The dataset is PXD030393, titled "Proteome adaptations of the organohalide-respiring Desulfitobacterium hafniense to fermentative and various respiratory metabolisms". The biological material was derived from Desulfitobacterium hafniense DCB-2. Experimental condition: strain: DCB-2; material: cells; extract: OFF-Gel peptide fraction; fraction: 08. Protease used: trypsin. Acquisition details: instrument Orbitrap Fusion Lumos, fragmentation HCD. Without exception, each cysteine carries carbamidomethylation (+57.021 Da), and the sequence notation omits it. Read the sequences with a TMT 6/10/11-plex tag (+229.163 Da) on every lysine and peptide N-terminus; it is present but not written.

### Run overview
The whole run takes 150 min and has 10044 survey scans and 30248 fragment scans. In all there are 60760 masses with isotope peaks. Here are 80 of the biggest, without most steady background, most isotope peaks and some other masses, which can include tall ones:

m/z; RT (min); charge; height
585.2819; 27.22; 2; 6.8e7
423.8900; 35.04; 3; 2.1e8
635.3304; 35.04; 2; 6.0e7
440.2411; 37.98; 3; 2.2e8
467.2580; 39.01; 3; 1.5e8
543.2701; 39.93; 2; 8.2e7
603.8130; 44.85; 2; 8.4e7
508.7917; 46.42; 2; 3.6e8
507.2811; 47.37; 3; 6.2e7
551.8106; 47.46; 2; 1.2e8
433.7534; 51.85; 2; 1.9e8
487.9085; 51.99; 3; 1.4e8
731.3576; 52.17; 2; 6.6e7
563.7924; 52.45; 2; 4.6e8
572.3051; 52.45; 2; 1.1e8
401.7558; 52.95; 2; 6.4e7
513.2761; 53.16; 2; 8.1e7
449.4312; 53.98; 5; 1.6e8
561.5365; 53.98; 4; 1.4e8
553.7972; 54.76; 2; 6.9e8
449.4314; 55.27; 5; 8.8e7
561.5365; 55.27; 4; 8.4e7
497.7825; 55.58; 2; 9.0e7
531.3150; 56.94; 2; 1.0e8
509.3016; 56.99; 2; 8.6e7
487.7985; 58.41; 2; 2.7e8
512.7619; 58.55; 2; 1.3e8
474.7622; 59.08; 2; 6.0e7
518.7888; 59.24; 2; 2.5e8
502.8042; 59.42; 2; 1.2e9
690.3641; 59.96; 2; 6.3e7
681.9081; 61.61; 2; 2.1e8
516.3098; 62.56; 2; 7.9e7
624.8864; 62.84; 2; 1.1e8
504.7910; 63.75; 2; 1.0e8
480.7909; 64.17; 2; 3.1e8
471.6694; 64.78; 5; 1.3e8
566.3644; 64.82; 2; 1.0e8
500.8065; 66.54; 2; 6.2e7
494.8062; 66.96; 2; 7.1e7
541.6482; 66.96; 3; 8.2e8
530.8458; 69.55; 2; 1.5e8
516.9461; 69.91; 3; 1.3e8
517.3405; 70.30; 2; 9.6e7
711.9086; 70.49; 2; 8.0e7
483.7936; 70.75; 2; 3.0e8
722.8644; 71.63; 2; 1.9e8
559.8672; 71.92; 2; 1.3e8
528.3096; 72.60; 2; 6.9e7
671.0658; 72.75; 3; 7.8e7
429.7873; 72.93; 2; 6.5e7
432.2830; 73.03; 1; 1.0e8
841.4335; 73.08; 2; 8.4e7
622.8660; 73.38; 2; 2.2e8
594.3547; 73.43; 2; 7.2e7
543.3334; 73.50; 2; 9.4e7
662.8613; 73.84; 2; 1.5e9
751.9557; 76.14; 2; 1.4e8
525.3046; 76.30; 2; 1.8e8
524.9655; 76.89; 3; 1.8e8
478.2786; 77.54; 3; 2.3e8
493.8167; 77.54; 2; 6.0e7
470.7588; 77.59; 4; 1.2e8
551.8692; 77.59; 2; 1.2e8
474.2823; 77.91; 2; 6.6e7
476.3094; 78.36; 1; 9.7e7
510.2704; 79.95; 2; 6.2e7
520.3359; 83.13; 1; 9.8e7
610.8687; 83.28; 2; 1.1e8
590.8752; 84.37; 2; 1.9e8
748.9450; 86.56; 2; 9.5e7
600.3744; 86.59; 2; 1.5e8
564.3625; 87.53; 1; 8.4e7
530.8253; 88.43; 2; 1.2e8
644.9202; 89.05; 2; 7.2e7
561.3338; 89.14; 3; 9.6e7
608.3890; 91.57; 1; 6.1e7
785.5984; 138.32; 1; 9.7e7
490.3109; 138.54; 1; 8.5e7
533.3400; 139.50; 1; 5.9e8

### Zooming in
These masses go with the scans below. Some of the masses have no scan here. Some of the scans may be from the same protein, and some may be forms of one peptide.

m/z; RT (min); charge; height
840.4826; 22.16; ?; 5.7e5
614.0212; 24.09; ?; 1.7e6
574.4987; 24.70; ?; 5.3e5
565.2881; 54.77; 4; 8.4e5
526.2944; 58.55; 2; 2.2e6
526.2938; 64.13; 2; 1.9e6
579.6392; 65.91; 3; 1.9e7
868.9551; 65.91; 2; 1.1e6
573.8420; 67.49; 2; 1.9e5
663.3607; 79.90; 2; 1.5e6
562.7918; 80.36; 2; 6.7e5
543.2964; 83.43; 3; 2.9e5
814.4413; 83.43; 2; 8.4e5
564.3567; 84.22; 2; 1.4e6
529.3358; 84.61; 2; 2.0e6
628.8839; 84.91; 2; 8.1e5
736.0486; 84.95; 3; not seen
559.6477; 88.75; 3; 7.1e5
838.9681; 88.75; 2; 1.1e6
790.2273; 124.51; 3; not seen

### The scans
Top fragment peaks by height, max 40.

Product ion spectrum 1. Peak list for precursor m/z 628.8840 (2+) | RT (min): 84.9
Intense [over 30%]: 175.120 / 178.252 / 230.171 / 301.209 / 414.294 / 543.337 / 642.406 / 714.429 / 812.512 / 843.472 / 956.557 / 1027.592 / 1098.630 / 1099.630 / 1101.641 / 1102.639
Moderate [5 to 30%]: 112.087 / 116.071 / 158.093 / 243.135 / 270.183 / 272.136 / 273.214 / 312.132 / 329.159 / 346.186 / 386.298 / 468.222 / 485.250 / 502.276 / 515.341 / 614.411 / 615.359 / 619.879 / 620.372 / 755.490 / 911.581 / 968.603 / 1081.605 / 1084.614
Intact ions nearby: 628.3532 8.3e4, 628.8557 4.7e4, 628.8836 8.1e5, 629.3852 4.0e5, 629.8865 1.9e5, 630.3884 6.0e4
Ion assignments:
  175.120 y1
  346.186 y3
  502.276 y5
  615.359 y6
  714.429 y7
  843.472 y8
  956.557 y9
  301.209 b1
  414.294 b2
  543.337 b3
  642.406 b4
  755.490 b5
  812.512 b6
  911.581 b7
  968.603 b8
  158.093 y1-NH3
  272.136 y2-NH3
  329.159 y3-NH3
  485.250 y5-NH3
  273.214 a1
  386.298 a2
  515.341 a3
  614.411 a4
  619.879 precursor-H2O++
  620.372 precursor-NH3++
  243.135 internal-LE
  270.183 internal-VIG
  112.087 imm(R-NH3)
  230.171 intact tag
Candidates:
1. ALEVIGVGNR, probability 0.99
From: Cell division ATP-binding protein FtsE (ftsE, B8FYY5)

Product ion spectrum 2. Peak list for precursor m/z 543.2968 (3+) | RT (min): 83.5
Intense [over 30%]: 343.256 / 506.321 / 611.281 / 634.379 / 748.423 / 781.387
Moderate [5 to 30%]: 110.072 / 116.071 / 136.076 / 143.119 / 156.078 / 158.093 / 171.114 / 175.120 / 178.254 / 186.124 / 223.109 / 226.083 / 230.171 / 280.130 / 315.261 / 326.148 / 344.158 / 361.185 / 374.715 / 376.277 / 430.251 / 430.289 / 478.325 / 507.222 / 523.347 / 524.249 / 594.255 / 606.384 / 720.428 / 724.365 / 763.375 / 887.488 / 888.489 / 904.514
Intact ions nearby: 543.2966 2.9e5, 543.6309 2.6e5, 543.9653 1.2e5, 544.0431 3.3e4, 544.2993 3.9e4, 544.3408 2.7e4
Ion assignments:
  175.120 y1
  361.185 y3
  524.249 y4
  611.281 y5
  724.365 y6
  781.387 y7
  343.256 b1
  506.321 b2
  634.379 b3
  748.423 b4
  904.514 b6
  158.093 y1-NH3
  344.158 y3-NH3
  507.222 y4-NH3
  594.255 y5-NH3
  763.375 y7-H2O
  887.488 b6-NH3
  315.261 a1
  478.325 a2
  606.384 a3
  720.428 a4
  143.119 internal-GL-CO
  171.114 internal-GL
  136.076 imm(Y)
  230.171 intact tag
  888.489 b6-NH3 isotope
Candidates:
1. LYQNVGLSYGER, probability 0.99
From: Band 7 protein (Dhaf_0815, B8FWZ2)

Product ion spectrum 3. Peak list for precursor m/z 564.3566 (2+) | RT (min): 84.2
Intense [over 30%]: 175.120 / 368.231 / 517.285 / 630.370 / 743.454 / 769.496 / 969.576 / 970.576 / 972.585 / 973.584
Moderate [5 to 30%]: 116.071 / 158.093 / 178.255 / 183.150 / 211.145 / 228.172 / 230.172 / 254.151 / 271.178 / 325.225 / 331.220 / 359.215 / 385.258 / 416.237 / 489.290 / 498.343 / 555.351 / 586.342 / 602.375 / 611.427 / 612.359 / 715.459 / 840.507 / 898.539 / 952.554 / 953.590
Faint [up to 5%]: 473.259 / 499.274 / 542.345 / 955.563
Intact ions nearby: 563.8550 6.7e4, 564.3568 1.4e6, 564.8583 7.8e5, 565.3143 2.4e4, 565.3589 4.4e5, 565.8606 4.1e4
Ion assignments:
  175.120 y1
  385.258 y3
  498.343 y4
  611.427 y5
  769.496 y7
  359.215 b1
  416.237 b2
  517.285 b3
  630.370 b4
  743.454 b5
  840.507 b6
  953.590 b7
  158.093 y1-NH3
  271.178 y2-NH3
  368.231 y3-NH3
  499.274 b3-H2O
  612.359 b4-H2O
  331.220 a1
  489.290 a3
  602.375 a4
  715.459 a5
  555.351 precursor-H2O++
  183.150 internal-IP-CO
  211.145 internal-IP
  230.172 intact tag
Candidates:
1. EGTLIPIR, probability 0.99
From: Selenocysteine-specific elongation factor (Dhaf_4266, B8FUK1)

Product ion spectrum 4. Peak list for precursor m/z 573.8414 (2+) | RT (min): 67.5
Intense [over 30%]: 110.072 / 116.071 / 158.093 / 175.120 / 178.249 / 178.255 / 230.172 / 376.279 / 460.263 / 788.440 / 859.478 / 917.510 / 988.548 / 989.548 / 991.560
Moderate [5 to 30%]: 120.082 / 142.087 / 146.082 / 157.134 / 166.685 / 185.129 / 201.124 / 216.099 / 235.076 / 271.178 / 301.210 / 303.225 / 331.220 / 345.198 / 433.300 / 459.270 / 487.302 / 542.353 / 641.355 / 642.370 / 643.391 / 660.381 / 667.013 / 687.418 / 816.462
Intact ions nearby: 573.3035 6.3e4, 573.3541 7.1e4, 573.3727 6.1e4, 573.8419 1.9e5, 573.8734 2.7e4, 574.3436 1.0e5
Ion assignments:
  175.120 y1
  487.302 y4
  687.418 y6
  816.462 y7
  331.220 b1
  460.263 b2
  660.381 b4
  788.440 b5
  859.478 b6
  158.093 y1-NH3
  271.178 y2-NH3
  642.370 b4-H2O
  303.225 a1
  230.172 intact tag
Candidates:
1. TELSQAIR, probability 0.90
From: DUF456 domain-containing protein (Dhaf_2530, B8FUE3)

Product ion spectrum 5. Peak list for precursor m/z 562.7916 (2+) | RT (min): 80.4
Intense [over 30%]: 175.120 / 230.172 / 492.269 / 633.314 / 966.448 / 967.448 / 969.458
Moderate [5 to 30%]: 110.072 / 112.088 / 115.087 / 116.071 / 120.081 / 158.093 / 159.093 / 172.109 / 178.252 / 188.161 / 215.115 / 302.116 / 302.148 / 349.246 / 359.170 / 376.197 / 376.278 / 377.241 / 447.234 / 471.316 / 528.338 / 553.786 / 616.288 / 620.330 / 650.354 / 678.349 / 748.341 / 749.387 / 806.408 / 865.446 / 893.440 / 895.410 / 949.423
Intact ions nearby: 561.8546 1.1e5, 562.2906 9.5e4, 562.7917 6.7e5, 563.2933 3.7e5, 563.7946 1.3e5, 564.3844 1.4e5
Ion assignments:
  175.120 y1
  376.197 y4
  447.234 y5
  633.314 y6
  748.341 y7
  377.241 b1
  492.269 b2
  678.349 b3
  749.387 b4
  806.408 b5
  893.440 b6
  158.093 y1-NH3
  215.115 y2-NH3
  302.148 y3-NH3
  359.170 y4-NH3
  616.288 y6-NH3
  349.246 a1
  650.354 a3
  865.446 a6
  553.786 precursor-H2O++
  302.116 internal-DW
  112.088 imm(R-NH3)
  120.081 imm(F)
  159.093 imm(W)
  230.172 intact tag
Candidates:
1. FDWAGSGR, probability 0.99
From: O-acetylhomoserine/O-acetylserine sulfhydrylase (Dhaf_1146, B8G0Z0)

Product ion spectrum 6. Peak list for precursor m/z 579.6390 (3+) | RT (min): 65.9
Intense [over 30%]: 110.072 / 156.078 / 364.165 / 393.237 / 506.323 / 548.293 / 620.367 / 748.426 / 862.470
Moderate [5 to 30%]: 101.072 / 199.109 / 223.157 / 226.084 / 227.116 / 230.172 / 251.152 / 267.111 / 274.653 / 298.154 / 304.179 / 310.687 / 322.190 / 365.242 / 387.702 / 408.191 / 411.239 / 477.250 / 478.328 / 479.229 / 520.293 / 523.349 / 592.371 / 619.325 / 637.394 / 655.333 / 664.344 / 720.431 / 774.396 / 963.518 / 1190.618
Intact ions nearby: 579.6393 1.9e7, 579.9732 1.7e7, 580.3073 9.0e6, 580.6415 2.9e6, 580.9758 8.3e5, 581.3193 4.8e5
Ion assignments:
  156.078 y1
  227.116 y2
  298.154 y3
  411.239 y4
  548.293 y5
  274.653 y5++
  774.396 y7
  387.702 y7++
  393.237 b1
  506.323 b2
  620.367 b3
  748.426 b4
  862.470 b5
  963.518 b6
  655.333 b9-NH3++
  365.242 a1
  478.328 a2
  592.371 a3
  720.431 a4
  199.109 internal-TP
  223.157 internal-HL-CO
  251.152 internal-HL
  267.111 internal-EH
  322.190 internal-HLA
  364.165 internal-PEH
  477.250 internal-PEHL
  619.325 internal-PEHLAA
  101.072 imm(Q)
  110.072 imm(H)
  230.172 intact tag
Candidates:
1. YLNQNTPEHLAAH, probability 0.99
From: 3-isopropylmalate dehydratase small subunit (leuD, B8FUA0)

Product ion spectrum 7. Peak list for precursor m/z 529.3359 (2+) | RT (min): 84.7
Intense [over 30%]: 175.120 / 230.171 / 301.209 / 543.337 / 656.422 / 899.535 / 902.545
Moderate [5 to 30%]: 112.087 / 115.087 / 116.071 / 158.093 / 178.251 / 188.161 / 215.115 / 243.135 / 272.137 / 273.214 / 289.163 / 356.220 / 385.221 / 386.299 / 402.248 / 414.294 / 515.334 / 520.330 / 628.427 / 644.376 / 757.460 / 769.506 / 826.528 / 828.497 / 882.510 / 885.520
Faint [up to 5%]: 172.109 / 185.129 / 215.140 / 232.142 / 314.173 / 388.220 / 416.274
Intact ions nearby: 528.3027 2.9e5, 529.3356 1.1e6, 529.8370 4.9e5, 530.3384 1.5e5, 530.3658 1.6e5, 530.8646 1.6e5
Ion assignments:
  175.120 y1
  232.142 y2
  289.163 y3
  402.248 y4
  515.334 y5
  644.376 y6
  757.460 y7
  301.209 b1
  414.294 b2
  543.337 b3
  656.422 b4
  769.506 b5
  826.528 b6
  158.093 y1-NH3
  215.115 y2-NH3
  272.137 y3-NH3
  385.221 y4-NH3
  273.214 a1
  386.299 a2
  628.427 a4
  520.330 precursor-H2O++
  215.140 internal-IE-CO
  243.135 internal-IE
  356.220 internal-IEI
  112.087 imm(R-NH3)
  230.171 intact tag
Candidates:
1. AIEILGGR, probability 0.99
From: Aspartate ammonia-lyase (Dhaf_4355, B8FVF8)

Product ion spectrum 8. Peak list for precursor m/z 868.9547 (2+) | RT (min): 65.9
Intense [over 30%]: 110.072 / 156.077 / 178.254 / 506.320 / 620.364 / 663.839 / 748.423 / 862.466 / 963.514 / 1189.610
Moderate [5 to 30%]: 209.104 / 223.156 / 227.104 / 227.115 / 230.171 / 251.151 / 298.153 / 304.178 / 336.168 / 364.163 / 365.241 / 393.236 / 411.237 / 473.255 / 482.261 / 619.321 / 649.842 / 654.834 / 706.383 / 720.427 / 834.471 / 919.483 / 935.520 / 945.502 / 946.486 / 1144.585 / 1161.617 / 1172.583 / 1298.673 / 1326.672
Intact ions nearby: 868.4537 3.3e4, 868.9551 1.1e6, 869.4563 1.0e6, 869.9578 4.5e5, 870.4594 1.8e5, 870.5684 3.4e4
The same neutral mass as scan 6, at another charge and at about the same time. The peaks in common include scan 6's b3, b4, b5, b6, y1, y2, y3 and y4.
Ion assignments:
  156.077 y1
  227.115 y2
  298.153 y3
  411.237 y4
  393.236 b1
  506.320 b2
  620.364 b3
  748.423 b4
  862.466 b5
  963.514 b6
  1189.610 b8
  1326.672 b9
  663.839 b9++
  209.104 y2-H2O
  945.502 b6-H2O
  946.486 b6-NH3
  1172.583 b8-NH3
  654.834 b9-H2O++
  365.241 a1
  720.427 a4
  834.471 a5
  935.520 a6
  1161.617 a8
  1298.673 a9
  223.156 internal-HL-CO
  227.104 internal-PE
  251.151 internal-HL
  364.163 internal-PEH
  619.321 internal-PEHLAA
  110.072 imm(H)
  230.171 intact tag
Candidates:
1. YLNQNTPEHLAAH, probability 0.99
From: 3-isopropylmalate dehydratase small subunit (leuD, B8FUA0)

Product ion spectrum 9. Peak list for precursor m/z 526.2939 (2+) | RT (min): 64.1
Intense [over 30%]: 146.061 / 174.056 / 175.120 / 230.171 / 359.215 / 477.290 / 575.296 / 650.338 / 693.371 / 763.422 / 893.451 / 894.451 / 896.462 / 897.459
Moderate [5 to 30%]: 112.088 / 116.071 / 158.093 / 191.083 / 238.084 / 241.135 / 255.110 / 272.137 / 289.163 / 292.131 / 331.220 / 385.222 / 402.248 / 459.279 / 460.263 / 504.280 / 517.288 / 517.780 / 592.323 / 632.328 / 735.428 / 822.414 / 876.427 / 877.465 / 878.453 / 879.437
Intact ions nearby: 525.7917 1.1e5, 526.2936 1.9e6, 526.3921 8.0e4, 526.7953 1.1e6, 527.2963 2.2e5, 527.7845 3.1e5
Ion assignments:
  175.120 y1
  289.163 y2
  592.323 y5
  693.371 y6
  359.215 b1
  460.263 b2
  763.422 b5
  877.465 b6
  158.093 y1-NH3
  272.137 y2-NH3
  575.296 y5-NH3
  331.220 a1
  735.428 a5
  517.288 precursor-H2O++
  517.780 precursor-NH3++
  112.088 imm(R-NH3)
  230.171 intact tag
Candidates:
1. ETFVGNR, probability 0.80
From: Peptidase M28 (Dhaf_4201, B8FTW6), if the peptide is right

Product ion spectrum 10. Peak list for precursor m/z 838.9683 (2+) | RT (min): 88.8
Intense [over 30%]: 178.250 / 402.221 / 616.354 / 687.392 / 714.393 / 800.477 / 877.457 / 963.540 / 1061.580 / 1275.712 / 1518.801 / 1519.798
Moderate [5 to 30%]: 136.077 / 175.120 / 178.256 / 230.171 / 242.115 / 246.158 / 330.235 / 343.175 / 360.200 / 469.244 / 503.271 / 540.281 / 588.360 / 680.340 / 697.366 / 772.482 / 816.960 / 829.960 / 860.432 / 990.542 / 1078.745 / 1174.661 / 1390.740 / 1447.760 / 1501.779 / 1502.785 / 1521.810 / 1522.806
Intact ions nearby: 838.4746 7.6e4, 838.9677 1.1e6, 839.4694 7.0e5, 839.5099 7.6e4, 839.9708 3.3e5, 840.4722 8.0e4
Ion assignments:
  175.120 y1
  246.158 y2
  360.200 y3
  714.393 y7
  877.457 y8
  990.542 y9
  1061.580 y10
  1174.661 y11
  1275.712 y12
  1390.740 y13
  402.221 b2
  503.271 b3
  616.354 b4
  687.392 b5
  800.477 b6
  963.540 b7
  343.175 y3-NH3
  697.366 y7-NH3
  860.432 y8-NH3
  588.360 a4
  772.482 a6
  829.960 precursor-H2O++
  242.115 internal-PSG
  469.244 internal-PSGLN
  540.281 internal-PSGLNA
  136.077 imm(Y)
  230.171 intact tag
Candidates:
1. GDTLAIYPSGLNAR, probability 0.99
From: Selenocysteine-specific elongation factor (Dhaf_4266, B8FUK1)

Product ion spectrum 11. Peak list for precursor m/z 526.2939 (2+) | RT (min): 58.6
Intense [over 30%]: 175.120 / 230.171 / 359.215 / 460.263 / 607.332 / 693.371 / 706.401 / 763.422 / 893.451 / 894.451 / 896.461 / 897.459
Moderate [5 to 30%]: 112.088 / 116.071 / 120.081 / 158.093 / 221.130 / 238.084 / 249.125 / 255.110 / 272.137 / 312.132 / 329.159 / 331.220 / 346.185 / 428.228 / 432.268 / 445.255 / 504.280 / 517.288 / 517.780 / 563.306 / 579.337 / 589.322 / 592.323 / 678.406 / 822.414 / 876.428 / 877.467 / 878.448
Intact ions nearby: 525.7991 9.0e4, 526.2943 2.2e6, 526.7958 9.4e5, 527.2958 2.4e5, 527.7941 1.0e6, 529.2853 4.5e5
Ion assignments:
  175.120 y1
  346.185 y3
  445.255 y4
  592.323 y5
  693.371 y6
  359.215 b1
  460.263 b2
  607.332 b3
  706.401 b4
  763.422 b5
  877.467 b6
  158.093 y1-NH3
  272.137 y2-NH3
  329.159 y3-NH3
  428.228 y4-NH3
  589.322 b3-H2O
  331.220 a1
  432.268 a2
  579.337 a3
  678.406 a4
  517.288 precursor-H2O++
  517.780 precursor-NH3++
  221.130 internal-TF-CO
  249.125 internal-TF
  112.088 imm(R-NH3)
  120.081 imm(F)
  230.171 intact tag
Candidates:
1. ETFVGNR, probability 0.99
From: Peptidase M28 (Dhaf_4201, B8FTW6)

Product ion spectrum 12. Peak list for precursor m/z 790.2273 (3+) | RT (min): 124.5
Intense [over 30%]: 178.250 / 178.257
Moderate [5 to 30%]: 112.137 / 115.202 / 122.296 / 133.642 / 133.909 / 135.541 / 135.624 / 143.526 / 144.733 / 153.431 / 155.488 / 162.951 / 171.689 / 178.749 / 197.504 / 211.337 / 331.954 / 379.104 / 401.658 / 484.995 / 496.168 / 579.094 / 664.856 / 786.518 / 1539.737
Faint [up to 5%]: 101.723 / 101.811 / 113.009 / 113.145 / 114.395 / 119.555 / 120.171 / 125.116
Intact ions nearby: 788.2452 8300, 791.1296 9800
Ion assignments: -
Candidates: unassigned

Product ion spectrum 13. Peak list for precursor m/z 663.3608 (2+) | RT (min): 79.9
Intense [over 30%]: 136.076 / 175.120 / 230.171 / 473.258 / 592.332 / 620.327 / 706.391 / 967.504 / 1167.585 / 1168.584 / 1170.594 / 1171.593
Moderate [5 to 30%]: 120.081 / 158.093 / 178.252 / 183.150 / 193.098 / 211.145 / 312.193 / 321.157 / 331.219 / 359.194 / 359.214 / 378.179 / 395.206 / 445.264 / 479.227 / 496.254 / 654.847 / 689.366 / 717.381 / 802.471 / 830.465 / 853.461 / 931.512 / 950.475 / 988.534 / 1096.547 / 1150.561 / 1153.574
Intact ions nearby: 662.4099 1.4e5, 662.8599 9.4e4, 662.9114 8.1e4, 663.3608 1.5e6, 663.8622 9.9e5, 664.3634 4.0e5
Ion assignments:
  175.120 y1
  395.206 y3
  496.254 y4
  706.391 y6
  853.461 y7
  967.504 y8
  359.214 b1
  473.258 b2
  620.327 b3
  717.381 b4
  830.465 b5
  931.512 b6
  988.534 b7
  158.093 y1-NH3
  321.157 y2-NH3
  378.179 y3-NH3
  479.227 y4-NH3
  689.366 y6-NH3
  950.475 y8-NH3
  331.219 a1
  445.264 a2
  592.332 a3
  802.471 a5
  654.847 precursor-NH3++
  183.150 internal-PI-CO
  211.145 internal-PI
  312.193 internal-PIT
  120.081 imm(F)
  136.076 imm(Y)
  230.171 intact tag
Candidates:
1. ENFPITGYR, probability 0.99
From: Aspartate ammonia-lyase (Dhaf_4355, B8FVF8)

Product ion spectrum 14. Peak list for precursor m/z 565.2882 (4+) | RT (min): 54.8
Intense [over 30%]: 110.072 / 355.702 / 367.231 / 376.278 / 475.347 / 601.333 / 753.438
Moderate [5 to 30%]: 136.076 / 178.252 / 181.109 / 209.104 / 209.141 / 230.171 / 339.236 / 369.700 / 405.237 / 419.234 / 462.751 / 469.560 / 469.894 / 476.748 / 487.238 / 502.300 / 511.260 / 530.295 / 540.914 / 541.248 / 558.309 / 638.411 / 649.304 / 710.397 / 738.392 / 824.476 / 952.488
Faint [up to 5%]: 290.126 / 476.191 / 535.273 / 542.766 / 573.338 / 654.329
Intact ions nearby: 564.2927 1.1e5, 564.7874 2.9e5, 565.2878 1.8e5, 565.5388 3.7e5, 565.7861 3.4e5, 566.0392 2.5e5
Ion assignments:
  376.278 y1
  475.347 y2
  638.411 y3
  753.438 y4
  824.476 y5
  367.231 b1
  530.295 b2
  601.333 b3
  738.392 b4
  369.700 b4++
  419.234 b5++
  952.488 b6
  476.748 b6++
  649.304 b9++
  540.914 b12+++
  339.236 a1
  502.300 a2
  573.338 a3
  710.397 a4
  181.109 internal-AH-CO
  209.104 internal-AH
  110.072 imm(H)
  136.076 imm(Y)
  230.171 intact tag
  541.248 b12+++ isotope
Candidates:
1. HYAHVDCQGHADYVK, probability 0.75

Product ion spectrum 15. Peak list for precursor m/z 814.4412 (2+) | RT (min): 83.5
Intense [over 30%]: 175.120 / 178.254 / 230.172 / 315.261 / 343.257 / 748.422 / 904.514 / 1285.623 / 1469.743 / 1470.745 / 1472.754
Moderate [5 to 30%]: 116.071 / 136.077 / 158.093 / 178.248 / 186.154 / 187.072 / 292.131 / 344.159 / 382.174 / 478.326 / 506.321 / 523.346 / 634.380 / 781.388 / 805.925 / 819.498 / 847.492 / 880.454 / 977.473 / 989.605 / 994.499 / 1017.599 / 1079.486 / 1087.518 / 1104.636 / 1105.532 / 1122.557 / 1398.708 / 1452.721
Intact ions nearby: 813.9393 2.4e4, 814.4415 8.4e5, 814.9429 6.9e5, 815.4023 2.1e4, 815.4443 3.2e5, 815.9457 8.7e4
The same neutral mass as scan 2, at another charge and at about the same time. Shared peaks include scan 2's b1, b2, b3, b4, b6, y1 and y7.
Ion assignments:
  175.120 y1
  781.388 y7
  880.454 y8
  994.499 y9
  1122.557 y10
  1285.623 y11
  343.257 b1
  506.321 b2
  634.380 b3
  748.422 b4
  847.492 b5
  904.514 b6
  1017.599 b7
  1104.636 b8
  158.093 y1-NH3
  344.159 y3-NH3
  977.473 y9-NH3
  1105.532 y10-NH3
  315.261 a1
  478.326 a2
  819.498 a5
  989.605 a7
  805.925 precursor-NH3++
  187.072 internal-GE
  292.131 internal-YQ
  136.077 imm(Y)
  230.172 intact tag
Candidates:
1. LYQNVGLSYGER, probability 0.99
From: Band 7 protein (Dhaf_0815, B8FWZ2)

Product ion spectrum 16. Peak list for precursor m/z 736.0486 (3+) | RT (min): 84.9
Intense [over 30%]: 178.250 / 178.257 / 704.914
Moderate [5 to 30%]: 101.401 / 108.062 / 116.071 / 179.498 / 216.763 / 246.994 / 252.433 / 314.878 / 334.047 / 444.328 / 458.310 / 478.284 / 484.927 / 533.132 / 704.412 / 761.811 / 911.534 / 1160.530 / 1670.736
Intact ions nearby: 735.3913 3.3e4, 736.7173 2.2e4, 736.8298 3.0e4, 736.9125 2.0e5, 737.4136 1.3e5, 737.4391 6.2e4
Ion assignments: -
Candidates: no confident match

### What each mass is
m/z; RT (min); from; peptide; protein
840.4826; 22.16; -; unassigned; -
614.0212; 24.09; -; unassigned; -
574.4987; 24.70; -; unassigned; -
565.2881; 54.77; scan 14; HYAHVDCQGHADYVK (uncertain); -
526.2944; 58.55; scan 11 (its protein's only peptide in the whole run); ETFVGNR; Peptidase M28 (B8FTW6) (rests on one peptide)
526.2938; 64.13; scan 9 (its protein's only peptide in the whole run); ETFVGNR (uncertain); Peptidase M28 (B8FTW6), if the peptide is right (rests on one peptide)
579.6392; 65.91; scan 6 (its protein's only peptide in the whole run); YLNQNTPEHLAAH; leuD (rests on one peptide)
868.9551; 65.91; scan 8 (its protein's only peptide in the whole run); YLNQNTPEHLAAH; leuD (rests on one peptide)
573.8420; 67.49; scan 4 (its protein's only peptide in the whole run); TELSQAIR; DUF456 domain-containing protein (B8FUE3) (rests on one peptide)
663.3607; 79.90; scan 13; ENFPITGYR; Aspartate ammonia-lyase (B8FVF8)
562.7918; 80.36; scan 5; FDWAGSGR; O-acetylhomoserine/O-acetylserine sulfhydrylase (B8G0Z0)
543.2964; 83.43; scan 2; LYQNVGLSYGER; Band 7 protein (B8FWZ2)
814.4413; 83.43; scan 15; LYQNVGLSYGER; Band 7 protein (B8FWZ2)
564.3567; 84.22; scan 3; EGTLIPIR; Selenocysteine-specific elongation factor (B8FUK1)
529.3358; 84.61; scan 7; AIEILGGR; Aspartate ammonia-lyase (B8FVF8)
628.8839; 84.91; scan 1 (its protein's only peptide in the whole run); ALEVIGVGNR; ftsE (rests on one peptide)
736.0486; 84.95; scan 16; unassigned; -
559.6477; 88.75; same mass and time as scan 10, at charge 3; GDTLAIYPSGLNAR; Selenocysteine-specific elongation factor (B8FUK1)
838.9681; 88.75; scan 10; GDTLAIYPSGLNAR; Selenocysteine-specific elongation factor (B8FUK1)
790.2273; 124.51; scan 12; unassigned; -

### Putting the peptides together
- Scans 3 and 10: 2 peptides of Selenocysteine-specific elongation factor (Dhaf_4266, B8FUK1). These scans cover residues 209-222 and 263-270 of its 634 residues.
- Scans 7 and 13: 2 peptides of Aspartate ammonia-lyase (Dhaf_4355, B8FVF8). These scans cover residues 28-36 and 111-118 of its 474 residues.